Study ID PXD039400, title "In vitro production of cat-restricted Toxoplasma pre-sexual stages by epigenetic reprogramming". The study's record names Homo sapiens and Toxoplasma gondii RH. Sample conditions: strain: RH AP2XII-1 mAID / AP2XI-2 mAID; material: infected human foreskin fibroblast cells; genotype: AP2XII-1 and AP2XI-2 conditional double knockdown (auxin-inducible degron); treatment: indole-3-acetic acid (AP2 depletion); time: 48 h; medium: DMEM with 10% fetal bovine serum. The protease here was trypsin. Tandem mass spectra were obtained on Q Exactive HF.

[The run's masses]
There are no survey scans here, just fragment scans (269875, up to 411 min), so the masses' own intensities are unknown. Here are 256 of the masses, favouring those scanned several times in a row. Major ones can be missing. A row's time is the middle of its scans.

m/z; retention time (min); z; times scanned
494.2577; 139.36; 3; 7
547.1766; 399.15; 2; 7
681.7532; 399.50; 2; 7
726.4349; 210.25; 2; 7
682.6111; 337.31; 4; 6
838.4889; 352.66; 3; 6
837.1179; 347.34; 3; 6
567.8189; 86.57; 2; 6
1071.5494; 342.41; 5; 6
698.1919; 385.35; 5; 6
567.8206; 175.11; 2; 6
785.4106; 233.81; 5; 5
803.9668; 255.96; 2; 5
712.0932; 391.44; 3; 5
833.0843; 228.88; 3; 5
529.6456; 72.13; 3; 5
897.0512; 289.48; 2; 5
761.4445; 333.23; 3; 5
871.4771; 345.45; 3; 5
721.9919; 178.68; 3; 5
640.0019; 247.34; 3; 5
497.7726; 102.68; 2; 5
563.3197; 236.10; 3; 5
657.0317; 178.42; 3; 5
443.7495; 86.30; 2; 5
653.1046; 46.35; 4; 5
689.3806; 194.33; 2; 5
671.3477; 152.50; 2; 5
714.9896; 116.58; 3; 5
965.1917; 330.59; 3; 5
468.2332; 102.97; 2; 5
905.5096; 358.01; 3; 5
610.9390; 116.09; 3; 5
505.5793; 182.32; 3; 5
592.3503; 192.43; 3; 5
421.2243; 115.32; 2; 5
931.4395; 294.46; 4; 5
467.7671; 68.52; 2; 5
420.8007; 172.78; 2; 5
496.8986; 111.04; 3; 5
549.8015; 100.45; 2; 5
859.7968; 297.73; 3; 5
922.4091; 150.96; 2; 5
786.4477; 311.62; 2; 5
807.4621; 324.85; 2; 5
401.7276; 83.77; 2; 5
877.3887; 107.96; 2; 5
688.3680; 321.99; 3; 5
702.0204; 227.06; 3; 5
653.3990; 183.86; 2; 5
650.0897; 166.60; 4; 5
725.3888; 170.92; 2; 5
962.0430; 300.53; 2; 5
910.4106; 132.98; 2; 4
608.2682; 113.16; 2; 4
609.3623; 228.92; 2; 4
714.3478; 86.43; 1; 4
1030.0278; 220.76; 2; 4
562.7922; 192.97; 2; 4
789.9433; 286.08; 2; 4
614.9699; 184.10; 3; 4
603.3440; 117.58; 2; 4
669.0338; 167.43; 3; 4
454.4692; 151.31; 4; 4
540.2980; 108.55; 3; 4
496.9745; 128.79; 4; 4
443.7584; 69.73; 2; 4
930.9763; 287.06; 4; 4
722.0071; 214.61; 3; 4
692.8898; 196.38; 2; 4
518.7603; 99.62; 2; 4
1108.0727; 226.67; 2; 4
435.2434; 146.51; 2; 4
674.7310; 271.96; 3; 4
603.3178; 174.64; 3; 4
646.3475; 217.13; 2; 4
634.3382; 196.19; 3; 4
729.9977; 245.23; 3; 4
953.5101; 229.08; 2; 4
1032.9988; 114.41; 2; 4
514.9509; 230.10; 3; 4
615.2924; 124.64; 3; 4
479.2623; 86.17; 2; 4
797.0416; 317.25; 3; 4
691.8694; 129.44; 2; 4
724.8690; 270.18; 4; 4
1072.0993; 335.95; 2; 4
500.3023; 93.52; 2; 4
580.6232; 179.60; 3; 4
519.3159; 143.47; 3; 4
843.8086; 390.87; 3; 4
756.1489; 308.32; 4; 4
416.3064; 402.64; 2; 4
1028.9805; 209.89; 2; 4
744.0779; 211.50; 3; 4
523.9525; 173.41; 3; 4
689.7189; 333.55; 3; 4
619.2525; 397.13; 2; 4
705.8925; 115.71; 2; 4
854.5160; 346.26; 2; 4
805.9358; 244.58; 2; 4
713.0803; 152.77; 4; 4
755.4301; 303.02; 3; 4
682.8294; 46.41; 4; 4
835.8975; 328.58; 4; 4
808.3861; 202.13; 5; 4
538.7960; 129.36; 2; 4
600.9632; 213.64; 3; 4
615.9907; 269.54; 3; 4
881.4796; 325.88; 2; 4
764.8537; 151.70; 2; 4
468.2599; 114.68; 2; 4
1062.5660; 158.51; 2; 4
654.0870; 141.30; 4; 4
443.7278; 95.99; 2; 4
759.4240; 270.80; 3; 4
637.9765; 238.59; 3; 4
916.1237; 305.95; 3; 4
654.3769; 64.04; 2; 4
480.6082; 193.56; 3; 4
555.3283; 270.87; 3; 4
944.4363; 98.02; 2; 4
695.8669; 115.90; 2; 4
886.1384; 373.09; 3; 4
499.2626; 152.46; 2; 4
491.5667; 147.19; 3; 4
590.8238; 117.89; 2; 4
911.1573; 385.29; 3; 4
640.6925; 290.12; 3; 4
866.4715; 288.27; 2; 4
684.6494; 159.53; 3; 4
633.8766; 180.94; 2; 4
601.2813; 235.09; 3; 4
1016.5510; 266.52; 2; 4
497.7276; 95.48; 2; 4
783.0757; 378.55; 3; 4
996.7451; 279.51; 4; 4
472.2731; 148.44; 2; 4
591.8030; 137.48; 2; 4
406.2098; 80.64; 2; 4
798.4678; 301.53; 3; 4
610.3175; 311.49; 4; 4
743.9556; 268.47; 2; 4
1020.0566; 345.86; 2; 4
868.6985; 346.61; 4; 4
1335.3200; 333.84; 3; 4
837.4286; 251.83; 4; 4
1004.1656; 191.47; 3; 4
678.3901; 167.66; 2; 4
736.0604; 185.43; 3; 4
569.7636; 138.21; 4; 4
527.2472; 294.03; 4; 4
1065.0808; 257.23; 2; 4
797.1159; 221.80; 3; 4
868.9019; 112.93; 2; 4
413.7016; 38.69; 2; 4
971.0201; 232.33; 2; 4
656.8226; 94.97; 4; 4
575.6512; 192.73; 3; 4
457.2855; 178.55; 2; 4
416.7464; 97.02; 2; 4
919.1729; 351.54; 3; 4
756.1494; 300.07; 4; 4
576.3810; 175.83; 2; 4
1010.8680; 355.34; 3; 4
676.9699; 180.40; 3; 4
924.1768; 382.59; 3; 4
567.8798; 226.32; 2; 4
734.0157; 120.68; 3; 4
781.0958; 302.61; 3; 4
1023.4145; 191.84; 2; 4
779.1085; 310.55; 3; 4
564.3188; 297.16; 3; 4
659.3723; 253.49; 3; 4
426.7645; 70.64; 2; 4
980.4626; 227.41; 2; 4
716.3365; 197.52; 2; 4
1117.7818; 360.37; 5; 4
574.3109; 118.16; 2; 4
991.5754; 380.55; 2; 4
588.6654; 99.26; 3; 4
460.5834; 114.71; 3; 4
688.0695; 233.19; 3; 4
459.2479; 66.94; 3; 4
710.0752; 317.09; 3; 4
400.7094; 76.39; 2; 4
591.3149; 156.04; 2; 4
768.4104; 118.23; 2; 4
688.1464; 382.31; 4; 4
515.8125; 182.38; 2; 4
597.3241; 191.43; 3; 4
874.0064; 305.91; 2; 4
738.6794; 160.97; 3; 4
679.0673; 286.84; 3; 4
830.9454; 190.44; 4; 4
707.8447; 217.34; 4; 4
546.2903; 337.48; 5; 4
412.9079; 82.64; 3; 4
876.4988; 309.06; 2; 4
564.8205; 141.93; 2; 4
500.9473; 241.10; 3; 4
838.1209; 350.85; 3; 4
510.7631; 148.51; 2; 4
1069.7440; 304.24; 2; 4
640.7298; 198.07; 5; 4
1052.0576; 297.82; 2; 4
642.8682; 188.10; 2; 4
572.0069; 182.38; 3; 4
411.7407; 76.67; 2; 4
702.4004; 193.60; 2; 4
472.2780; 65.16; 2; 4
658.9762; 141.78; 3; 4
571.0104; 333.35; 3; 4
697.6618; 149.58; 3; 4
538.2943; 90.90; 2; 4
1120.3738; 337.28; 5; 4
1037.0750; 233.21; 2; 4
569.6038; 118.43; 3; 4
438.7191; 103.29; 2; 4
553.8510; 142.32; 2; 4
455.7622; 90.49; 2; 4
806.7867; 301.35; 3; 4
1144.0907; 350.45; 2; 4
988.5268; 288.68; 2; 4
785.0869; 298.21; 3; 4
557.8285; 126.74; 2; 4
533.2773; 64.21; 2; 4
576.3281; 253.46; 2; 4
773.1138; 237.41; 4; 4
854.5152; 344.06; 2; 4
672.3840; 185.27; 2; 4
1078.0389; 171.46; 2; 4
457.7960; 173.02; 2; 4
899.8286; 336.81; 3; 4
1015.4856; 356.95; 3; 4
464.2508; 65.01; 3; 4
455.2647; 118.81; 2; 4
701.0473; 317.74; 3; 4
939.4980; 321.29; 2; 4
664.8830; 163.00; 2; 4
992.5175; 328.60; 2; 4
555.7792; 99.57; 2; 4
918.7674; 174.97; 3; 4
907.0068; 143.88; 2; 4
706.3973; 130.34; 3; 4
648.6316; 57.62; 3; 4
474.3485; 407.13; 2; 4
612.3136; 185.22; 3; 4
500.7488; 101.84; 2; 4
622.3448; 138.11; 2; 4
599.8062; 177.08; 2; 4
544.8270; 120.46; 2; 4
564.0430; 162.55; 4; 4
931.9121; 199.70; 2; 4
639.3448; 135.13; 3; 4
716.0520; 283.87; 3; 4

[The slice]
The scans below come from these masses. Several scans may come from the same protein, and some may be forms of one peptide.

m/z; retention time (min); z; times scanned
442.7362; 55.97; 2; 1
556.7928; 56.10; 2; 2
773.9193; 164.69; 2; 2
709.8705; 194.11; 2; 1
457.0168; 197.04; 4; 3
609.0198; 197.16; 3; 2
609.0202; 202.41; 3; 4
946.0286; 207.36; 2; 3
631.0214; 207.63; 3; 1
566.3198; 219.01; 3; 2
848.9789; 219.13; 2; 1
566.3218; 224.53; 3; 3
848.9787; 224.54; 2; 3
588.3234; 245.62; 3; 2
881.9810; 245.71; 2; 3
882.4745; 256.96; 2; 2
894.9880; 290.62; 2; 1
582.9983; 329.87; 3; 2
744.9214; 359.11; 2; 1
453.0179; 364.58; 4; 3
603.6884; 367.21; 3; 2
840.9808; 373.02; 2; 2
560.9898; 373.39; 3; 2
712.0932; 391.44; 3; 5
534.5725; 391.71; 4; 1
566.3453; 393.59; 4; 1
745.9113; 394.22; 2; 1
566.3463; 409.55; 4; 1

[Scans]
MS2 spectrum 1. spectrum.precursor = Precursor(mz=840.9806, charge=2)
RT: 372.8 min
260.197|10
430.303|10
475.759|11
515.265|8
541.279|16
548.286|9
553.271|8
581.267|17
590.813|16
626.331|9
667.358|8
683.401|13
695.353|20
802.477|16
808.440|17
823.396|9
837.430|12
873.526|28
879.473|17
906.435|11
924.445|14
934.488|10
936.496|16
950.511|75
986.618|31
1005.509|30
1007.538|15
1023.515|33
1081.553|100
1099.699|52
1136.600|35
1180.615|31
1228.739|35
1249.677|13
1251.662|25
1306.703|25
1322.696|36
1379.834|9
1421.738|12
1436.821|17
Top candidate: FPAHELIAAMVAAVLK
Posterior probability: 99%
Competing matches: none
From: Pyrophosphate--fructose 6-phosphate 1-phosphotransferase (BN1205_067980, B9Q857, Toxoplasma gondii)
Peak labels: 1081.55 b10 | 950.51 b9 | 1099.70 y11 | 1322.70 b13 | 1228.74 y12 | 986.62 y10 | 1180.62 b11 | 873.53 y9 | 1251.66 b12 | 695.35 b6 | 808.44 b7 | 1436.82 y14 | 879.47 b8 | 541.28 b10^2 | 802.48 y8 | 590.81 b11^2 | 683.40 y13^2 | 475.76 b9^2 | 260.20 y2 | 430.30 y4 | 626.33 b12^2 | 548.29 internal PAHEL | 667.36 a6

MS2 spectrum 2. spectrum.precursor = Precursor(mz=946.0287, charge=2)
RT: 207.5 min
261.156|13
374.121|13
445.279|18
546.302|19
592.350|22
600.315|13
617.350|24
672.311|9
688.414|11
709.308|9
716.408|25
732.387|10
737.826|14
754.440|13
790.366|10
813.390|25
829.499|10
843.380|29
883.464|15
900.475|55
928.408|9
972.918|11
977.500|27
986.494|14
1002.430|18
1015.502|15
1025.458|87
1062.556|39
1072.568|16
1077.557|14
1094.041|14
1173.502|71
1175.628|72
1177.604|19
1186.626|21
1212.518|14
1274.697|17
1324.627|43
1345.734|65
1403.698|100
Top candidate: KNFGVAVINENLFALNK
Posterior probability: 99%
Competing matches: none
From: Pyrophosphate--fructose 6-phosphate 1-phosphotransferase (BN1205_067980, B9Q857, Toxoplasma gondii)
Peak labels: 1175.63 y10 | 1345.73 y12 | 1062.56 y9 | 716.41 b7 | 617.35 b6 | 592.35 y5 | 1186.63 b11 | 546.30 b5 | 445.28 y4 | 1274.70 y11 | 1072.57 b10 | 261.16 y2 | 600.32 b6-NH3 | 688.41 y6-NH3 | 829.50 b8

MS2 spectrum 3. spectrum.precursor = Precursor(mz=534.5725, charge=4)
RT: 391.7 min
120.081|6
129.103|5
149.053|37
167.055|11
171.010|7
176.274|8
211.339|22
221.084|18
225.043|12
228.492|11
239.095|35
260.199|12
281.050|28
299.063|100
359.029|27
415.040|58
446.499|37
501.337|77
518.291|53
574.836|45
Top candidate: AILRFPAHELIAAMVAAVLK isolated at M+1
Posterior probability: 60%
Competing matches: none
From: Pyrophosphate--fructose 6-phosphate 1-phosphotransferase (BN1205_067980, B9Q857, Toxoplasma gondii), if the peptide is right
Peak labels: 501.34 y5 | 518.29 b9^2 | 574.84 b10^2 | 260.20 y2 | 120.08 imm(F) | 129.10 y1-H2O

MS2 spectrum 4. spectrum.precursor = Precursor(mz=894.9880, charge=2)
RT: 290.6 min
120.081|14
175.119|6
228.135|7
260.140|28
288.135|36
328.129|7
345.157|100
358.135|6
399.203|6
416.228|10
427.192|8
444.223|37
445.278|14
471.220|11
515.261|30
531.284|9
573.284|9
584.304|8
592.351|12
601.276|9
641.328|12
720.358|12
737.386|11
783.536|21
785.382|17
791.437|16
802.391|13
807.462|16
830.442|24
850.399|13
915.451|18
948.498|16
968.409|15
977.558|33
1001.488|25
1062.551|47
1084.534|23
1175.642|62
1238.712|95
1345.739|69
Against scan 2, this peptide measures about 102.08 Da lighter. Recurring here: that scan's y4, y5, y9, y10 and y12. Shifted by that mass: scan 2's b5 to 444.22 (b4 here), b6 to 515.26 (b5 here), b11 to 1084.53 (b10 here).
Top candidate: (+26)-NFGVAVINENLFALNK
Posterior probability: 85%
Competing matches: none
From: Pyrophosphate--fructose 6-phosphate 1-phosphotransferase (BN1205_067980, B9Q857, Toxoplasma gondii)
Peak labels: 345.16 b3 | 1345.74 y12 | 1175.64 y10 | 1062.55 y9 | 444.22 b4 | 288.14 b2 | 515.26 b5 | 260.14 a2 | 1084.53 b10 | 948.50 y8 | 120.08 imm(F) | 445.28 y4 | 592.35 y5 | 471.22 internal INEN | 416.23 a4 | 427.19 b4-NH3 | 328.13 b3-NH3 | 228.14 internal IN | 358.14 internal NEN

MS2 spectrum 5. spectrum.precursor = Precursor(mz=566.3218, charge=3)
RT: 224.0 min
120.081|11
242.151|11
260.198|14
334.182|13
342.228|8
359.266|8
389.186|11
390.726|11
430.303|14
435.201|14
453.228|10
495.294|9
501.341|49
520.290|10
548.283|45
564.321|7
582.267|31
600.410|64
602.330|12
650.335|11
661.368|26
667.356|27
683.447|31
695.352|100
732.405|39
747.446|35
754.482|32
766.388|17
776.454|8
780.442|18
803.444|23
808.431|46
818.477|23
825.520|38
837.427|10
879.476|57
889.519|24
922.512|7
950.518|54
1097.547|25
Relative to scan 1, the neutral mass is about 16.00 Da heavier. Recurring here: that scan's b6, b7, b8, b9, y2 and y4. Moved by the same mass: scan 1's b10 to 1097.55, y8 to 818.48, y9 to 889.52.
Top candidate: FPAHELIAAM(ox)VAAVLK
Posterior probability: 99%
Competing matches: none
From: Pyrophosphate--fructose 6-phosphate 1-phosphotransferase (BN1205_067980, B9Q857, Toxoplasma gondii)
Peak labels: 695.35 b6 | 600.41 y6 | 879.48 b8 | 950.52 b9 | 501.34 y5 | 808.43 b7 | 548.28 internal PAHEL | 825.52 y9-CH4SO | 747.45 y7 | 754.48 y8-CH4SO | 683.45 y7-CH4SO | 582.27 b5 | 667.36 a6 | 661.37 internal PAHELI | 1097.55 b10 | 889.52 y9 | 818.48 y8 | 780.44 a7 | 435.20 internal PAHE | 430.30 y4 | 260.20 y2 | 120.08 imm(F) | 389.19 internal AAM(ox)V | 242.15 internal VAA | 453.23 b4 | 359.27 y3 | 922.51 a9

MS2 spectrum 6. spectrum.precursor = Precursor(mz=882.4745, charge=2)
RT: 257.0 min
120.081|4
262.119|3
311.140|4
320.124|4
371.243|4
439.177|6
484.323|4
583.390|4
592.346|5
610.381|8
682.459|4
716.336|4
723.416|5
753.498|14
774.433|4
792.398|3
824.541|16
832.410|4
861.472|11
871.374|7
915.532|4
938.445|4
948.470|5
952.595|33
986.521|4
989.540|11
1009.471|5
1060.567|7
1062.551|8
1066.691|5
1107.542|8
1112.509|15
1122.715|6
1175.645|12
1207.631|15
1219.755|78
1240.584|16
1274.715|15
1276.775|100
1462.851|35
Relative to scan 4, the neutral mass is about 25.03 Da lighter. The peaks in common include that scan's y5, y9 and y10. Shifted by that mass: that scan's b3 to 320.12.
Top candidate: N(deam)FGVAVINENLFALNK
Posterior probability: 60%
Competing matches: none
From: Pyrophosphate--fructose 6-phosphate 1-phosphotransferase (BN1205_067980, B9Q857, Toxoplasma gondii), if the peptide is right
Peak labels: 1274.72 y11 | 1175.65 y10 | 1062.55 y9 | 592.35 y5 | 320.12 b3 | 120.08 imm(F)

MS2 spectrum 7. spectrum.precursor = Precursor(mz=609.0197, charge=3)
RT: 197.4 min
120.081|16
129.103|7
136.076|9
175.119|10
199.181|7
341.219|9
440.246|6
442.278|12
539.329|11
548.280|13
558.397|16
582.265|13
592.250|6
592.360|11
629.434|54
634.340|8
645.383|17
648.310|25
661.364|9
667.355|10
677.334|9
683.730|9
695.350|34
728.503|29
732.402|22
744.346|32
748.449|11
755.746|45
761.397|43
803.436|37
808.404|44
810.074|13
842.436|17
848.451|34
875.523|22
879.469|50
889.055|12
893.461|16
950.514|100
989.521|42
Relative to scan 5, this peptide measures about 128.09 Da heavier. Shared peaks include that scan's b5, b6, b8 and b9. Shifted by that mass: that scan's y4 to 558.40 (y5 here), y5 to 629.43 (y6 here), y6 to 728.50 (y7 here), y7 to 875.52 (y8 here).
Top candidate: FPAHELIAAM(ox)VAAVLKK
Posterior probability: 90%
Competing matches: none
From: Pyrophosphate--fructose 6-phosphate 1-phosphotransferase (BN1205_067980, B9Q857, Toxoplasma gondii)
Peak labels: 950.51 b9 | 629.43 y6 | 879.47 b8 | 695.35 b6 | 728.50 y7 | 875.52 y8 | 558.40 y5 | 120.08 imm(F) | 548.28 internal PAHEL | 582.27 b5 | 667.36 a6 | 677.33 b6-H2O | 341.22 internal VAAV | 661.36 internal PAHELI | 634.34 b12^2 | 129.10 y1-H2O | 440.25 b8^2

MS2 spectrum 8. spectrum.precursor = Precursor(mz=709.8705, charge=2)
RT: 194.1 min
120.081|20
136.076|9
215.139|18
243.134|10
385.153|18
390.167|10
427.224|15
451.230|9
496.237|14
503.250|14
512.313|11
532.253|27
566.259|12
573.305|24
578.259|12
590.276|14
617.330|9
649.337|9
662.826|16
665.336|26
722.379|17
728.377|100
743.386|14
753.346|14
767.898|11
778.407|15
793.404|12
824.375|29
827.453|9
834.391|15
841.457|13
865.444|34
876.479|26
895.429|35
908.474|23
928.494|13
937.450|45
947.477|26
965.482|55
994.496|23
Top candidate: ELFTSLPVTFQH
Posterior probability: 85%
Competing matches: none
From: Pyrophosphate--fructose 6-phosphate 1-phosphotransferase (BN1205_067980, B9Q857, Toxoplasma gondii)
Peak labels: 728.38 y6 | 532.25 y4 | 573.31 internal PVTFQ | 120.08 imm(F) | 215.14 a2 | 928.49 y8 | 841.46 y7 | 243.13 b2

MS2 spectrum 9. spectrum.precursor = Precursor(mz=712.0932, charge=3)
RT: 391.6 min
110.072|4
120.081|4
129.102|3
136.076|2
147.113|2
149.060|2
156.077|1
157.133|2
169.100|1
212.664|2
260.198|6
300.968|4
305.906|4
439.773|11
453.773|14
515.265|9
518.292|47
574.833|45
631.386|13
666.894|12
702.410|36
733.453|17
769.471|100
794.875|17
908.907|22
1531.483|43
Top candidate: AILRFPAHELIAAMVAAVLK
Posterior probability: 90%
Competing matches: none
From: Pyrophosphate--fructose 6-phosphate 1-phosphotransferase (BN1205_067980, B9Q857, Toxoplasma gondii)
Peak labels: 769.47 b7 | 518.29 b9^2 | 574.83 b10^2 | 702.41 b13^2 | 453.77 b8^2 | 666.89 b12^2 | 260.20 y2 | 110.07 imm(H) | 120.08 imm(F) | 129.10 y1-H2O | 157.13 a2 | 147.11 y1

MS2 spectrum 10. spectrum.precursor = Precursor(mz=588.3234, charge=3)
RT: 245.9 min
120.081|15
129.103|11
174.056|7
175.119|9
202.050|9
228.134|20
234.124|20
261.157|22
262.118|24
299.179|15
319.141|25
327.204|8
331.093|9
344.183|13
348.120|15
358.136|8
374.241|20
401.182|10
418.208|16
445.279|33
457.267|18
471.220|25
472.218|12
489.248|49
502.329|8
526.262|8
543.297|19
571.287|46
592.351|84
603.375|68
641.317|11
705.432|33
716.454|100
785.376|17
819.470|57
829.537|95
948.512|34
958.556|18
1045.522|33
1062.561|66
Against scan 4, this peptide measures about 26.01 Da lighter. The peaks in common include that scan's y4, y5, y8 and y9. Moved by the same mass: that scan's b2 to 262.12, b3 to 319.14, b4 to 418.21, b5 to 489.25.
Top candidate: NFGVAVINENLFALNK
Posterior probability: 99%
Competing matches: none
From: Pyrophosphate--fructose 6-phosphate 1-phosphotransferase (BN1205_067980, B9Q857, Toxoplasma gondii)
Peak labels: 592.35 y5 | 1062.56 y9 | 819.47 y7 | 489.25 b5 | 571.29 b6-NH3 | 948.51 y8 | 705.43 y6 | 445.28 y4 | 1045.52 y9-NH3 | 471.22 internal INEN | 319.14 b3 | 262.12 b2 | 261.16 y2 | 374.24 y3 | 234.12 a2 | 228.13 internal IN | 418.21 b4 | 120.08 imm(F) | 472.22 b5-NH3 | 129.10 y1-H2O | 401.18 b4-NH3 | 327.20 internal VIN | 358.14 internal NEN

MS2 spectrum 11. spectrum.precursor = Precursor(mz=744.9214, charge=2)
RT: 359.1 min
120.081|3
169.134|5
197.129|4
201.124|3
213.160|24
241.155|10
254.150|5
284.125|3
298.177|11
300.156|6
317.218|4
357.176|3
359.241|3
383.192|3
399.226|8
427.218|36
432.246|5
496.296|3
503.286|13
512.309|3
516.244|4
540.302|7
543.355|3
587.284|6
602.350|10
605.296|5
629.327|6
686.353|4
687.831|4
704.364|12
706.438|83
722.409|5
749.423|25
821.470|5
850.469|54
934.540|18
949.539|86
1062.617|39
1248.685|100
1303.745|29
Top candidate: (+26)-TLGEIVTFVADAVK
Posterior probability: 85%
Competing matches: none
From: Pyrophosphate--fructose 6-phosphate 1-phosphotransferase (BN1205_067980, B9Q857, Toxoplasma gondii)
Peak labels: 1248.69 y12 | 949.54 y9 | 850.47 y8 | 1062.62 y10 | 427.22 b4 | 749.42 y7 | 213.16 a2 | 503.29 y5 | 298.18 b3 | 602.35 y6 | 241.16 b2 | 399.23 a4 | 540.30 b5 | 300.16 internal LGE | 722.41 b7-H2O | 432.25 y4 | 317.22 y3 | 201.12 internal VT | 120.08 imm(F) | 357.18 internal VADA | 512.31 a5

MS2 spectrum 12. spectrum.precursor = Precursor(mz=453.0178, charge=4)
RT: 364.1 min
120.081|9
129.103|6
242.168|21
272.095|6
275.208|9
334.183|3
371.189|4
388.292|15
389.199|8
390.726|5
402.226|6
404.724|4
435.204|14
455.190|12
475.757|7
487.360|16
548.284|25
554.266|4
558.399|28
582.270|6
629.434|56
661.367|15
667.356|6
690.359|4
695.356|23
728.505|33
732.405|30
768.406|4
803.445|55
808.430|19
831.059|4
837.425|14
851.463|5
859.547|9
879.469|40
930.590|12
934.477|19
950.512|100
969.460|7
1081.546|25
Against scan 7, the neutral mass is about 16.00 Da lighter. Recurring here: that scan's b5, b6, b8, b9, y5, y6 and y7. Shifted by that mass: scan 7's y8 to 859.55.
Top candidate: FPAHELIAAMVAAVLKK
Posterior probability: 98%
Competing matches: none
From: Pyrophosphate--fructose 6-phosphate 1-phosphotransferase (BN1205_067980, B9Q857, Toxoplasma gondii)
Peak labels: 950.51 b9 | 629.43 y6 | 879.47 b8 | 728.51 y7 | 558.40 y5 | 1081.55 b10 | 548.28 internal PAHEL | 695.36 b6 | 808.43 b7 | 487.36 y4 | 661.37 internal PAHELI | 388.29 y3 | 930.59 y9 | 859.55 y8 | 120.08 imm(F) | 275.21 y2 | 475.76 b9^2 | 129.10 y1-H2O | 582.27 b5 | 667.36 a6 | 404.72 b7^2

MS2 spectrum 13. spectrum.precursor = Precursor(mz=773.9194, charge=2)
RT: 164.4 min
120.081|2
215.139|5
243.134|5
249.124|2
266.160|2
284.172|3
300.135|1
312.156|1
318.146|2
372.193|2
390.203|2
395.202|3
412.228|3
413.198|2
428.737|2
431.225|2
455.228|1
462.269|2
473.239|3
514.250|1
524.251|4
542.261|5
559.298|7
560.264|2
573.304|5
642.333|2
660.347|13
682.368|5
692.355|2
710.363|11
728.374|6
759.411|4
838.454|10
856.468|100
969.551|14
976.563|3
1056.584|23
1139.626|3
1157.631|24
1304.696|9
Against scan 8, the neutral mass is about 128.10 Da heavier. Recurring here: scan 8's b2. Shifted by that mass: scan 8's y4 to 660.35 (y5 here), y6 to 856.47 (y7 here), y7 to 969.55 (y8 here), y8 to 1056.58 (y9 here).
Top candidate: ELFTSLPVTFQHK
Posterior probability: 99%
Competing matches: none
From: Pyrophosphate--fructose 6-phosphate 1-phosphotransferase (BN1205_067980, B9Q857, Toxoplasma gondii)
Peak labels: 856.47 y7 | 1157.63 y10 | 1056.58 y9 | 969.55 y8 | 660.35 y5 | 710.36 internal PVTFQH | 838.45 y7-H2O | 1304.70 y11 | 559.30 y4 | 573.30 internal PVTFQ | 215.14 a2 | 243.13 b2 | 759.41 y6 | 284.17 y2 | 1139.63 y10-H2O | 395.20 y3-NH3 | 412.23 y3 | 473.24 b4-H2O | 120.08 imm(F) | 428.74 y7^2 | 372.19 b3-H2O | 692.36 b12-NH3^2 | 249.12 internal FT | 390.20 b3 | 266.16 y2-H2O | 642.33 y5-H2O

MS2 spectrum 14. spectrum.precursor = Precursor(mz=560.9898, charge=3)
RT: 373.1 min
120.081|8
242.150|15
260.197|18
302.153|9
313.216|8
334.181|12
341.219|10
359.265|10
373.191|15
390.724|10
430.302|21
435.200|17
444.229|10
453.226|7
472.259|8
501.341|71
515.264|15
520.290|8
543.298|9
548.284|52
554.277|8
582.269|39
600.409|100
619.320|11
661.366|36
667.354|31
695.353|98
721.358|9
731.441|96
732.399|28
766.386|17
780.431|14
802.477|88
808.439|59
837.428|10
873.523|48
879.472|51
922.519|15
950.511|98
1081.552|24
The same neutral mass as scan 1, at another charge and at about the same time. Recurring here: scan 1's b6, b7, b8, b9, b10, y2, y4 and y9.
Top candidate: FPAHELIAAMVAAVLK
Posterior probability: 99%
Competing matches: none
From: Pyrophosphate--fructose 6-phosphate 1-phosphotransferase (BN1205_067980, B9Q857, Toxoplasma gondii)
Peak labels: 600.41 y6 | 695.35 b6 | 950.51 b9 | 501.34 y5 | 808.44 b7 | 548.28 internal PAHEL | 879.47 b8 | 873.52 y9 | 582.27 b5 | 661.37 internal PAHELI | 667.35 a6 | 1081.55 b10 | 430.30 y4 | 260.20 y2 | 435.20 internal PAHE | 242.15 internal VAA | 373.19 internal AAMV | 922.52 a9 | 359.27 y3 | 341.22 internal VAAV | 302.15 internal AMV | 554.28 a5 | 120.08 imm(F) | 453.23 b4

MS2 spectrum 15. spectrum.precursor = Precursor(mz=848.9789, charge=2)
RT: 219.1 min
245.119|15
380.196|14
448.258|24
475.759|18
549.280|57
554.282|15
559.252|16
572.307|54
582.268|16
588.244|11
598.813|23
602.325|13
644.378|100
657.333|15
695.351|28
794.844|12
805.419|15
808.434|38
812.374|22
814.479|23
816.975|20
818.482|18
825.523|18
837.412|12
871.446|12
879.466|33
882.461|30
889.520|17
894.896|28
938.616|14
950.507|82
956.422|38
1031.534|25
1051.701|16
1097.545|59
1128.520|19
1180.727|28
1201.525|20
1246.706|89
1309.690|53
The same neutral mass as scan 5, at another charge, but 5 min earlier. The peaks in common include scan 5's b5, b6, b7, b8, b9, b10, y8 and y9.
Top candidate: FPAHELIAAM(ox)VAAVLK
Posterior probability: 90%
Competing matches: none
From: Pyrophosphate--fructose 6-phosphate 1-phosphotransferase (BN1205_067980, B9Q857, Toxoplasma gondii)
Peak labels: 950.51 b9 | 1097.55 b10 | 549.28 b10^2 | 808.43 b7 | 879.47 b8 | 1180.73 y12-CH4SO | 695.35 b6 | 598.81 b11^2 | 816.98 precursor-CH4SO^2 | 818.48 y8 | 825.52 y9-CH4SO | 475.76 b9^2 | 889.52 y9 | 582.27 b5 | 380.20 internal HEL

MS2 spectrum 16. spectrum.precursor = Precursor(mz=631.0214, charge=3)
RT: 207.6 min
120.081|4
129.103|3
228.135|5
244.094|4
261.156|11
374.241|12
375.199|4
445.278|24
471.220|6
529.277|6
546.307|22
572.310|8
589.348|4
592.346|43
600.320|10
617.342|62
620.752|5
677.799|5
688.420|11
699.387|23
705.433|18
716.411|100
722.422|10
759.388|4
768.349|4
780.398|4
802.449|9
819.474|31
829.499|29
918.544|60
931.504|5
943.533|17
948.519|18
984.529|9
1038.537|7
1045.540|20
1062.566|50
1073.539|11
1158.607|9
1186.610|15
Same neutral mass as scan 2, at another charge and at about the same time. Recurring here: that scan's b5, b6, b7, b8, y2, y4, y5 and y9.
Top candidate: KNFGVAVINENLFALNK
Posterior probability: 99%
Competing matches: none
From: Pyrophosphate--fructose 6-phosphate 1-phosphotransferase (BN1205_067980, B9Q857, Toxoplasma gondii)
Peak labels: 716.41 b7 | 617.34 b6 | 1062.57 y9 | 592.35 y5 | 819.47 y7 | 829.50 b8 | 445.28 y4 | 699.39 b7-NH3 | 546.31 b5 | 1045.54 y9-NH3 | 705.43 y6 | 948.52 y8 | 943.53 b9 | 374.24 y3 | 261.16 y2 | 688.42 a7 | 600.32 b6-NH3 | 802.45 y7-NH3 | 1158.61 y10-NH3 | 529.28 b5-NH3 | 471.22 internal INEN | 228.14 internal IN | 589.35 a6 | 244.09 internal NE | 120.08 imm(F) | 129.10 y1-H2O

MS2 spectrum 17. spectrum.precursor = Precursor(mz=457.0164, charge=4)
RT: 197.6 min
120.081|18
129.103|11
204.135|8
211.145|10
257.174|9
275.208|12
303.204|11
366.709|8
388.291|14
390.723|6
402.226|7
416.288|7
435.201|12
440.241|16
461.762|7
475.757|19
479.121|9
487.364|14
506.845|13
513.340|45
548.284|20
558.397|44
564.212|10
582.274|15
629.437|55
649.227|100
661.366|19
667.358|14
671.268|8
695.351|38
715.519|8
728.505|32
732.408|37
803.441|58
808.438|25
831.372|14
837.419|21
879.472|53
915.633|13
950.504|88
The same neutral mass as scan 7, in a different charge state and at about the same time. Recurring here: scan 7's b5, b6, b8, b8^2, b9, y5, y6 and y7.
Top candidate: FPAHELIAAM(ox)VAAVLKK
Posterior probability: 99%
Competing matches: none
From: Pyrophosphate--fructose 6-phosphate 1-phosphotransferase (BN1205_067980, B9Q857, Toxoplasma gondii)
Peak labels: 950.50 b9 | 629.44 y6 | 879.47 b8 | 558.40 y5 | 695.35 b6 | 728.51 y7 | 808.44 b7 | 548.28 internal PAHEL | 475.76 b9^2 | 661.37 internal PAHELI | 120.08 imm(F) | 440.24 b8^2 | 582.27 b5 | 388.29 y3 | 667.36 a6 | 487.36 y4 | 275.21 y2 | 435.20 internal PAHE | 129.10 y1-H2O

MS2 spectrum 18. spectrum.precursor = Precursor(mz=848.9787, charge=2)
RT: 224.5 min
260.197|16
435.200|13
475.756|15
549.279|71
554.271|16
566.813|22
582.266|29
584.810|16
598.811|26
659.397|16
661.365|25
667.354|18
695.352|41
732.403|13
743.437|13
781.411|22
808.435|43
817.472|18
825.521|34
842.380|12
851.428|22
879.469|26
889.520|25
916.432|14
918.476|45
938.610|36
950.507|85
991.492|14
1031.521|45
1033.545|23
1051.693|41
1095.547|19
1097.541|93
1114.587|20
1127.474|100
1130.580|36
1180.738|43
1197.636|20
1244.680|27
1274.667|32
The same precursor as scan 15, but 5 min later. The peaks in common include scan 15's b7, b8, b9, b9^2, b10, b10^2, b11^2 and y9.
Top candidate: FPAHELIAAM(ox)VAAVLK
Posterior probability: 98%
Competing matches: none
From: Pyrophosphate--fructose 6-phosphate 1-phosphotransferase (BN1205_067980, B9Q857, Toxoplasma gondii)
Peak labels: 1097.54 b10 | 950.51 b9 | 549.28 b10^2 | 808.44 b7 | 695.35 b6 | 1051.69 y11-CH4SO | 825.52 y9-CH4SO | 582.27 b5 | 598.81 b11^2 | 879.47 b8 | 889.52 y9 | 661.37 internal PAHELI | 1033.55 b10-CH4SO | 667.35 a6 | 260.20 y2 | 554.27 a5 | 475.76 b9^2 | 435.20 internal PAHE

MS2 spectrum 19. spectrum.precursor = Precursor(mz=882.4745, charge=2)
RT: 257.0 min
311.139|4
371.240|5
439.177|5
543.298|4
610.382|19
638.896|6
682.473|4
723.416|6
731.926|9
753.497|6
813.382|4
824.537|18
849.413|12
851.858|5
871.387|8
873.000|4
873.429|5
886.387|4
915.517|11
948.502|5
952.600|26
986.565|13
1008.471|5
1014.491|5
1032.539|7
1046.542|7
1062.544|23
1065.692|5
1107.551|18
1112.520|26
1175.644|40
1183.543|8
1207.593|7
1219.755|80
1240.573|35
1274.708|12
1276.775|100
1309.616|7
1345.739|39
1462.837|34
Relative to scan 4, the neutral mass is about 25.03 Da lighter. The peaks in common include scan 4's y8, y9, y10 and y12.
Top candidate: N(deam)FGVAVINENLFALNK
Posterior probability: 70%
Competing matches: NFGVAVINENLFALNK isolated at M+1 (10%)
From: Pyrophosphate--fructose 6-phosphate 1-phosphotransferase (BN1205_067980, B9Q857, Toxoplasma gondii)
Peak labels (best match): 1175.64 y10 | 1345.74 y12 | 1062.54 y9 | 1274.71 y11 | 948.50 y8

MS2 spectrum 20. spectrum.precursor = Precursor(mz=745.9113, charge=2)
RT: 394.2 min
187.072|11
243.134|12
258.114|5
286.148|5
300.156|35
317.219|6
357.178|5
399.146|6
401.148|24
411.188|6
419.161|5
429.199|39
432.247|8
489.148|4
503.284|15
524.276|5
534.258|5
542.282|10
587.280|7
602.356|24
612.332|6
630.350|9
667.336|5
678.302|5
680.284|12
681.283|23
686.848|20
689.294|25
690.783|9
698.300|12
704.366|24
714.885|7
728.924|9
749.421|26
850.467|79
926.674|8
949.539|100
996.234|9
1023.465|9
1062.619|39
Compared with scan 11, the neutral mass is about 1.98 Da heavier. Recurring here: that scan's y3, y4, y5, y6, y7, y8, y9 and y10. Moved by the same mass: scan 11's b2 to 243.13, b3 to 300.16, b4 to 429.20, b5 to 542.28.
Top candidate: (fo)-TLGEIVTFVADAVK
Posterior probability: 85%
Competing matches: none
From: Pyrophosphate--fructose 6-phosphate 1-phosphotransferase (BN1205_067980, B9Q857, Toxoplasma gondii)
Peak labels: 949.54 y9 | 850.47 y8 | 1062.62 y10 | 429.20 b4 | 300.16 b3 | 749.42 y7 | 602.36 y6 | 503.28 y5 | 243.13 b2 | 187.07 internal GE | 542.28 b5 | 432.25 y4 | 411.19 b4-H2O | 317.22 y3 | 357.18 internal VADA | 524.28 b5-H2O

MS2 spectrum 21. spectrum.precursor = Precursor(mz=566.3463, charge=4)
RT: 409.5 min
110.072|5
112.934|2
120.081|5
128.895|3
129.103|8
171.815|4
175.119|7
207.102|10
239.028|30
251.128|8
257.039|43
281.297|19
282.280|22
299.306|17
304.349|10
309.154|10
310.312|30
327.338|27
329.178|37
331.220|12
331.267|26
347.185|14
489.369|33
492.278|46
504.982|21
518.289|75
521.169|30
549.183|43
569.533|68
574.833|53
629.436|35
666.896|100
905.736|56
Against scan 9, the neutral mass is about 128.10 Da heavier. Recurring here: that scan's b9^2, b10^2 and b12^2.
Top candidate: AILRFPAHELIAAMVAAVLKK
Posterior probability: 60%
Competing matches: none
From: Pyrophosphate--fructose 6-phosphate 1-phosphotransferase (BN1205_067980, B9Q857, Toxoplasma gondii), if the peptide is right
Peak labels: 666.90 b12^2 | 518.29 b9^2 | 574.83 b10^2 | 629.44 y6 | 129.10 y1-H2O | 110.07 imm(H) | 120.08 imm(F)

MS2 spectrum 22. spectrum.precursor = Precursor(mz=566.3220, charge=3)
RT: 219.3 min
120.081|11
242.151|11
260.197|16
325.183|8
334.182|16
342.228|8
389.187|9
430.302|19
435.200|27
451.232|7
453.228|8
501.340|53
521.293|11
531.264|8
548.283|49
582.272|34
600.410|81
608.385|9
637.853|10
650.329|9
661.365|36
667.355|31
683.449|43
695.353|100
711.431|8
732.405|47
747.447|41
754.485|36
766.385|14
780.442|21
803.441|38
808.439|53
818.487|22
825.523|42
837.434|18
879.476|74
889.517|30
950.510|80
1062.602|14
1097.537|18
The same precursor as scan 5, but 5 min earlier. Shared peaks include that scan's b10, y2, y4, y5, y6, y7, y8 and y9.
Top candidate: FPAHELIAAM(ox)VAAVLK
Posterior probability: 99%
Competing matches: none
From: Pyrophosphate--fructose 6-phosphate 1-phosphotransferase (BN1205_067980, B9Q857, Toxoplasma gondii)
Peak labels: 695.35 b6 | 600.41 y6 | 950.51 b9 | 879.48 b8 | 808.44 b7 | 501.34 y5 | 548.28 internal PAHEL | 683.45 y7-CH4SO | 825.52 y9-CH4SO | 747.45 y7 | 661.37 internal PAHELI | 754.49 y8-CH4SO | 582.27 b5 | 667.36 a6 | 889.52 y9 | 435.20 internal PAHE | 818.49 y8 | 780.44 a7 | 430.30 y4 | 1097.54 b10 | 260.20 y2 | 242.15 internal VAA | 120.08 imm(F) | 389.19 internal AAM(ox)V | 453.23 b4 | 451.23 internal AHEL

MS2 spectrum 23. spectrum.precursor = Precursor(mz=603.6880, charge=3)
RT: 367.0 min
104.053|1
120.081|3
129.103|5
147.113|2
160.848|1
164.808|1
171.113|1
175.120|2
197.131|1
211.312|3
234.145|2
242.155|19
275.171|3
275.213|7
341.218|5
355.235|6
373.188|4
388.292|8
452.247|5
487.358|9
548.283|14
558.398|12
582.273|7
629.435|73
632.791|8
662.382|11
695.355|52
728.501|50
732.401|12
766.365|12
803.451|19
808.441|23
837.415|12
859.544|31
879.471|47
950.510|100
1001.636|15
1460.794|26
The same neutral mass as scan 12, in a different charge state, but 3 min later. The peaks in common include that scan's b9, y2, y3, y4, y5, y6, y7 and y8.
Top candidate: FPAHELIAAMVAAVLKK
Posterior probability: 99%
Competing matches: none
From: Pyrophosphate--fructose 6-phosphate 1-phosphotransferase (BN1205_067980, B9Q857, Toxoplasma gondii)
Peak labels: 950.51 b9 | 629.44 y6 | 695.36 b6 | 728.50 y7 | 879.47 b8 | 859.54 y8 | 808.44 b7 | 1001.64 y10 | 548.28 internal PAHEL | 558.40 y5 | 487.36 y4 | 388.29 y3 | 275.21 y2 | 582.27 b5 | 355.24 internal AAVL | 341.22 internal VAAV | 129.10 y1-H2O | 373.19 internal AAMV | 120.08 imm(F) | 147.11 y1 | 171.11 internal VA | 104.05 imm(M)

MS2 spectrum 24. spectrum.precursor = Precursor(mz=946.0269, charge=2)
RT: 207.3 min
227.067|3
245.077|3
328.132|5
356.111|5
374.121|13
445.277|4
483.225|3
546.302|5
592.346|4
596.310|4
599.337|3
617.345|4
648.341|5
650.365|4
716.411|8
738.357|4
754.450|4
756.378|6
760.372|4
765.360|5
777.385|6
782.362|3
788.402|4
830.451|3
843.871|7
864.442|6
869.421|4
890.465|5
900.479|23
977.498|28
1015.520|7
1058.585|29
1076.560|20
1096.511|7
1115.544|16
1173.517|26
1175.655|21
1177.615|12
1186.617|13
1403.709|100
Same neutral mass as scan 16, at another charge and at about the same time. The peaks in common include that scan's b5, b6, b7, y4 and y5.
Top candidate: KNFGVAVINENLFALNK
Posterior probability: 90%
Competing matches: none
From: Pyrophosphate--fructose 6-phosphate 1-phosphotransferase (BN1205_067980, B9Q857, Toxoplasma gondii)
Peak labels: 1175.66 y10 | 1186.62 b11 | 716.41 b7 | 864.44 b16-NH3^2 | 546.30 b5 | 592.35 y5 | 617.35 b6 | 445.28 y4 | 650.37 b12^2 | 599.34 b6-H2O

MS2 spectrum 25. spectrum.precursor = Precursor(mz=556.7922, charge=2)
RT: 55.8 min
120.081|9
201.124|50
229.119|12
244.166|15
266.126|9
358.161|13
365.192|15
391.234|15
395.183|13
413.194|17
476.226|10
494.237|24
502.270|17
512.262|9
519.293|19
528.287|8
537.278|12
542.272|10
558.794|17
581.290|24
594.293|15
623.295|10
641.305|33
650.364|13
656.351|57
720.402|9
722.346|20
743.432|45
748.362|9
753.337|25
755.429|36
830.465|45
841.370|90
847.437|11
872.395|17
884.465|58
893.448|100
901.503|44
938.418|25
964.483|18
Top candidate: DIEVHQFPK
Posterior probability: 99%
Competing matches: none
From: Pyrophosphate--fructose 6-phosphate 1-phosphotransferase (BN1205_067980, B9Q857, Toxoplasma gondii)
Peak labels: 884.47 y7 | 656.35 y5 | 201.12 a2 | 755.43 y6 | 494.24 internal EVHQ | 722.35 b6 | 519.29 y4 | 413.19 internal HQF | 502.27 y4-NH3 | 391.23 y3 | 594.29 b5 | 244.17 y2 | 365.19 internal VHQ | 358.16 b3 | 229.12 b2 | 512.26 internal VHQF | 120.08 imm(F)

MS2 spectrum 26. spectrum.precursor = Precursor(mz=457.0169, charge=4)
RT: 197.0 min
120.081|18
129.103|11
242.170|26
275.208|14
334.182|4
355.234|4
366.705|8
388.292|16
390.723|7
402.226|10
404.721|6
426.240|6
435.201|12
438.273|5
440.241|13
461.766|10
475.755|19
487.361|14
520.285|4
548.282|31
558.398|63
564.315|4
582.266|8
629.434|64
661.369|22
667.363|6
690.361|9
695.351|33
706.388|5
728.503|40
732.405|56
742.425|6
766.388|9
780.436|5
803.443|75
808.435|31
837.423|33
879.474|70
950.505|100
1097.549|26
Same neutral mass as scan 7, in a different charge state and at about the same time. The peaks in common include that scan's b5, b6, b8, b8^2, b9, y5, y6 and y7.
Top candidate: FPAHELIAAM(ox)VAAVLKK
Posterior probability: 98%
Competing matches: none
From: Pyrophosphate--fructose 6-phosphate 1-phosphotransferase (BN1205_067980, B9Q857, Toxoplasma gondii)
Peak labels: 950.51 b9 | 879.47 b8 | 629.43 y6 | 558.40 y5 | 728.50 y7 | 695.35 b6 | 548.28 internal PAHEL | 808.44 b7 | 1097.55 b10 | 661.37 internal PAHELI | 475.76 b9^2 | 120.08 imm(F) | 388.29 y3 | 487.36 y4 | 275.21 y2 | 440.24 b8^2 | 435.20 internal PAHE | 129.10 y1-H2O | 582.27 b5 | 404.72 b7^2 | 438.27 y8^2 | 780.44 a7 | 355.23 internal AAVL

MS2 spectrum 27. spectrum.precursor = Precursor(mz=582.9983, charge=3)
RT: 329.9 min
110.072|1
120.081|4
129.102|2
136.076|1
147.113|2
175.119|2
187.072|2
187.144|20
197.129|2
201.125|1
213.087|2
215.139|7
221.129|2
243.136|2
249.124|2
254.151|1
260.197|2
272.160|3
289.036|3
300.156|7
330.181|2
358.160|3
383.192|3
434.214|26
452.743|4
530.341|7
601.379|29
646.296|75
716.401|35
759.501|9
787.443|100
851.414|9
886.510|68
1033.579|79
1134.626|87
Top candidate: TLGEIVTFVADAVK(cam)AR
Posterior probability: 70%
Competing matches: none
From: Pyrophosphate--fructose 6-phosphate 1-phosphotransferase (BN1205_067980, B9Q857, Toxoplasma gondii), if the peptide is right
Peak labels: 787.44 y7 | 1134.63 y10 | 1033.58 y9 | 886.51 y8 | 716.40 y6 | 601.38 y5 | 187.14 a2 | 300.16 internal LGE | 530.34 y4 | 215.14 b2 | 120.08 imm(F) | 272.16 b3 | 383.19 b4-H2O | 221.13 internal TF-CO | 249.12 internal TF | 243.14 internal EI | 175.12 y1 | 187.07 internal GE | 197.13 b2-H2O | 254.15 b3-H2O | 201.13 internal VT

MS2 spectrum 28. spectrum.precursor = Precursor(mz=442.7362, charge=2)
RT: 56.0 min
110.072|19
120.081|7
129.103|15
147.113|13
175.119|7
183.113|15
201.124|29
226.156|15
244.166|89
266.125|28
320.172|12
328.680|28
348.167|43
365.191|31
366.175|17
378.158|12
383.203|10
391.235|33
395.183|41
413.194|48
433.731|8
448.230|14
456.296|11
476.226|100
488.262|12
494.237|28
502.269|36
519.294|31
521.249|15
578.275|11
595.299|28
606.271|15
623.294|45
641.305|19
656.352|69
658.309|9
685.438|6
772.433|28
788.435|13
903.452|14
Compared with scan 25, this peptide measures about 228.11 Da lighter. Shared peaks include that scan's y2, y3, y4 and y5. Moved by the same mass: scan 25's b5 to 366.18 (b3 here), b6 to 494.24 (b4 here).
Top candidate: EVHQFPK
Posterior probability: 99%
Competing matches: none
From: Pyrophosphate--fructose 6-phosphate 1-phosphotransferase (BN1205_067980, B9Q857, Toxoplasma gondii)
Peak labels: 476.23 b4-H2O | 244.17 y2 | 656.35 y5 | 413.19 internal HQF | 623.29 b5-H2O | 348.17 b3-H2O | 502.27 y4-NH3 | 391.24 y3 | 519.29 y4 | 365.19 internal VHQ | 201.12 a2 | 328.68 y5^2 | 266.13 internal HQ | 494.24 b4 | 641.31 b5 | 110.07 imm(H) | 366.18 b3 | 226.16 y2-H2O | 129.10 y1-H2O | 147.11 y1 | 433.73 precursor-H2O^2 | 120.08 imm(F)

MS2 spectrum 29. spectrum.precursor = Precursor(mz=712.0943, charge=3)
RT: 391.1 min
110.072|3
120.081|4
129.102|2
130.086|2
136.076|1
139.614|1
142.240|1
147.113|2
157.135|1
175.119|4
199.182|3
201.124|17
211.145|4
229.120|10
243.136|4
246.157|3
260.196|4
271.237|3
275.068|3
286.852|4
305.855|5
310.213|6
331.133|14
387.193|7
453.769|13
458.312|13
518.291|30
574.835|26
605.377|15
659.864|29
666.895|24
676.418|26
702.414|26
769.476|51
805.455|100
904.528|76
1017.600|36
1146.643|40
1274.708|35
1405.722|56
The same precursor as scan 9. Shared peaks include scan 9's b7, b8^2, b9^2, b10^2, b12^2, b13^2, y1 and y2.
Top candidate: AILRFPAHELIAAMVAAVLK
Posterior probability: 90%
Competing matches: none
From: Pyrophosphate--fructose 6-phosphate 1-phosphotransferase (BN1205_067980, B9Q857, Toxoplasma gondii)
Peak labels: 769.48 b7 | 518.29 b9^2 | 702.41 b13^2 | 574.84 b10^2 | 666.90 b12^2 | 453.77 b8^2 | 260.20 y2 | 120.08 imm(F) | 110.07 imm(H) | 130.09 y1-NH3 | 147.11 y1 | 129.10 y1-H2O | 157.14 a2

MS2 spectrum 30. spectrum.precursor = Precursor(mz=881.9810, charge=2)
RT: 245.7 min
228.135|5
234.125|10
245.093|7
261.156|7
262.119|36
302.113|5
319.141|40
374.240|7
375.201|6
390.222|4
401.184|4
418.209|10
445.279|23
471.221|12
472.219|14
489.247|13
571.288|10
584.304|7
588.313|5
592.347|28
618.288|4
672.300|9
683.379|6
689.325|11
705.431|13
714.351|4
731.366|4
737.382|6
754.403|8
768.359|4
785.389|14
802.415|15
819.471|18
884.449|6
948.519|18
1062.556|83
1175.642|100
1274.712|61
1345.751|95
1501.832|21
Same neutral mass as scan 10, in a different charge state and at about the same time. Shared peaks include scan 10's y2, y3, y4, y5, y6, y7, y8 and y9.
Top candidate: NFGVAVINENLFALNK
Posterior probability: 99%
Competing matches: none
From: Pyrophosphate--fructose 6-phosphate 1-phosphotransferase (BN1205_067980, B9Q857, Toxoplasma gondii)
Peak labels: 1175.64 y10 | 1345.75 y12 | 1062.56 y9 | 1274.71 y11 | 319.14 b3 | 262.12 b2 | 592.35 y5 | 445.28 y4 | 1501.83 y14 | 819.47 y7 | 948.52 y8 | 472.22 b5-NH3 | 489.25 b5 | 705.43 y6 | 471.22 internal INEN | 571.29 b6-NH3 | 234.13 a2 | 418.21 b4 | 374.24 y3 | 261.16 y2 | 245.09 b2-NH3 | 375.20 internal NLF | 302.11 b3-NH3 | 228.14 internal IN | 588.31 b6 | 401.18 b4-NH3

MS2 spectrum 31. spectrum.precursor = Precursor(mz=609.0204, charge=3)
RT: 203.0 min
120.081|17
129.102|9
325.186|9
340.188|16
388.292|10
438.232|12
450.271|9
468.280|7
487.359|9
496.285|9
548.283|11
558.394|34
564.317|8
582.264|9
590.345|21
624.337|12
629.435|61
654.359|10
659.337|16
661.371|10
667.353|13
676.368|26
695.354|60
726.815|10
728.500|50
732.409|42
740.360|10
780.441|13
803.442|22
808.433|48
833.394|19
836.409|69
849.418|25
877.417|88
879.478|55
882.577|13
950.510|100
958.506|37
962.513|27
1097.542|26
Same neutral mass as scan 26, at another charge, but 6 min later. Recurring here: that scan's b8, b9, b10, y3, y4, y5, y6 and y7.
Top candidate: FPAHELIAAM(ox)VAAVLKK
Posterior probability: 99%
Competing matches: none
From: Pyrophosphate--fructose 6-phosphate 1-phosphotransferase (BN1205_067980, B9Q857, Toxoplasma gondii)
Peak labels: 950.51 b9 | 629.44 y6 | 695.35 b6 | 879.48 b8 | 728.50 y7 | 808.43 b7 | 558.39 y5 | 1097.54 b10 | 120.08 imm(F) | 780.44 a7 | 667.35 a6 | 882.58 y9-CH4SO | 548.28 internal PAHEL | 388.29 y3 | 582.26 b5 | 487.36 y4 | 129.10 y1-H2O

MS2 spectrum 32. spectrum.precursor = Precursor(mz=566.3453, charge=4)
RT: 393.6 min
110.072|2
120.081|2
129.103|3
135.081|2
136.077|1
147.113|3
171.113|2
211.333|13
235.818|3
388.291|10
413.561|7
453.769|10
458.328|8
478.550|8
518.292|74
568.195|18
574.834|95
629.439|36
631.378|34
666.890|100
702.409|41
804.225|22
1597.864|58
Relative to scan 29, the neutral mass is about 128.09 Da heavier. The peaks in common include scan 29's b8^2, b9^2, b10^2, b12^2, b13^2 and y1. Moved by the same mass: scan 29's y2 to 388.29 (y3 here).
Top candidate: AILRFPAHELIAAMVAAVLKK
Posterior probability: 90%
Competing matches: none
From: Pyrophosphate--fructose 6-phosphate 1-phosphotransferase (BN1205_067980, B9Q857, Toxoplasma gondii)
Peak labels: 666.89 b12^2 | 574.83 b10^2 | 518.29 b9^2 | 702.41 b13^2 | 629.44 y6 | 631.38 b11^2 | 388.29 y3 | 453.77 b8^2 | 129.10 y1-H2O | 147.11 y1 | 110.07 imm(H) | 171.11 internal VA | 120.08 imm(F)

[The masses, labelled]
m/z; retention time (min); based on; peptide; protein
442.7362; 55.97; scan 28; EVHQFPK; Pyrophosphate--fructose 6-phosphate 1-phosphotransferase (B9Q857)
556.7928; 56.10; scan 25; DIEVHQFPK; Pyrophosphate--fructose 6-phosphate 1-phosphotransferase (B9Q857)
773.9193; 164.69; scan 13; ELFTSLPVTFQHK; Pyrophosphate--fructose 6-phosphate 1-phosphotransferase (B9Q857)
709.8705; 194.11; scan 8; ELFTSLPVTFQH; Pyrophosphate--fructose 6-phosphate 1-phosphotransferase (B9Q857)
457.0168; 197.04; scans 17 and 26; FPAHELIAAM(ox)VAAVLKK; Pyrophosphate--fructose 6-phosphate 1-phosphotransferase (B9Q857)
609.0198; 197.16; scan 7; FPAHELIAAM(ox)VAAVLKK; Pyrophosphate--fructose 6-phosphate 1-phosphotransferase (B9Q857)
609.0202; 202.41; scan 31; FPAHELIAAM(ox)VAAVLKK; Pyrophosphate--fructose 6-phosphate 1-phosphotransferase (B9Q857)
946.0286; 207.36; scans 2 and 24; KNFGVAVINENLFALNK; Pyrophosphate--fructose 6-phosphate 1-phosphotransferase (B9Q857)
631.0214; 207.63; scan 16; KNFGVAVINENLFALNK; Pyrophosphate--fructose 6-phosphate 1-phosphotransferase (B9Q857)
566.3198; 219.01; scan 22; FPAHELIAAM(ox)VAAVLK; Pyrophosphate--fructose 6-phosphate 1-phosphotransferase (B9Q857)
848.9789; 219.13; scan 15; FPAHELIAAM(ox)VAAVLK; Pyrophosphate--fructose 6-phosphate 1-phosphotransferase (B9Q857)
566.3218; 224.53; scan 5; FPAHELIAAM(ox)VAAVLK; Pyrophosphate--fructose 6-phosphate 1-phosphotransferase (B9Q857)
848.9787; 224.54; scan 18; FPAHELIAAM(ox)VAAVLK; Pyrophosphate--fructose 6-phosphate 1-phosphotransferase (B9Q857)
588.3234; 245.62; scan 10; NFGVAVINENLFALNK; Pyrophosphate--fructose 6-phosphate 1-phosphotransferase (B9Q857)
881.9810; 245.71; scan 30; NFGVAVINENLFALNK; Pyrophosphate--fructose 6-phosphate 1-phosphotransferase (B9Q857)
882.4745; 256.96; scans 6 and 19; N(deam)FGVAVINENLFALNK (uncertain); Pyrophosphate--fructose 6-phosphate 1-phosphotransferase (B9Q857)
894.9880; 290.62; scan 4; (+26)-NFGVAVINENLFALNK; Pyrophosphate--fructose 6-phosphate 1-phosphotransferase (B9Q857)
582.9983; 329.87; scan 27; TLGEIVTFVADAVK(cam)AR (uncertain); Pyrophosphate--fructose 6-phosphate 1-phosphotransferase (B9Q857), if the peptide is right
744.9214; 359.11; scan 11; (+26)-TLGEIVTFVADAVK; Pyrophosphate--fructose 6-phosphate 1-phosphotransferase (B9Q857)
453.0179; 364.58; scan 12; FPAHELIAAMVAAVLKK; Pyrophosphate--fructose 6-phosphate 1-phosphotransferase (B9Q857)
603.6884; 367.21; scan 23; FPAHELIAAMVAAVLKK; Pyrophosphate--fructose 6-phosphate 1-phosphotransferase (B9Q857)
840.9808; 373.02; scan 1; FPAHELIAAMVAAVLK; Pyrophosphate--fructose 6-phosphate 1-phosphotransferase (B9Q857)
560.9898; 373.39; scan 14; FPAHELIAAMVAAVLK; Pyrophosphate--fructose 6-phosphate 1-phosphotransferase (B9Q857)
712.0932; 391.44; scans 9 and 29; AILRFPAHELIAAMVAAVLK; Pyrophosphate--fructose 6-phosphate 1-phosphotransferase (B9Q857)
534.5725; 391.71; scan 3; AILRFPAHELIAAMVAAVLK isolated at M+1 (uncertain); Pyrophosphate--fructose 6-phosphate 1-phosphotransferase (B9Q857), if the peptide is right
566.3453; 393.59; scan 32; AILRFPAHELIAAMVAAVLKK; Pyrophosphate--fructose 6-phosphate 1-phosphotransferase (B9Q857)
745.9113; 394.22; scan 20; (fo)-TLGEIVTFVADAVK; Pyrophosphate--fructose 6-phosphate 1-phosphotransferase (B9Q857)
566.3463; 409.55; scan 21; AILRFPAHELIAAMVAAVLKK (uncertain); Pyrophosphate--fructose 6-phosphate 1-phosphotransferase (B9Q857), if the peptide is right

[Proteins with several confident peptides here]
- Scans 1, 2, 4, 5, 7, 8, 9, 10, 11, 12, 13, 14, 15, 16, 17, 18, 19, 20, 22, 23, 24, 25, 26, 28, 29, 30, 31 and 32: 11 peptides of Pyrophosphate--fructose 6-phosphate 1-phosphotransferase (BN1205_067980, B9Q857, Toxoplasma gondii). These scans cover residues 915-928, 935-951, 997-1009 and 1013-1042 of its 1225 residues. Scans 3, 6, 21 and 27 may belong here too.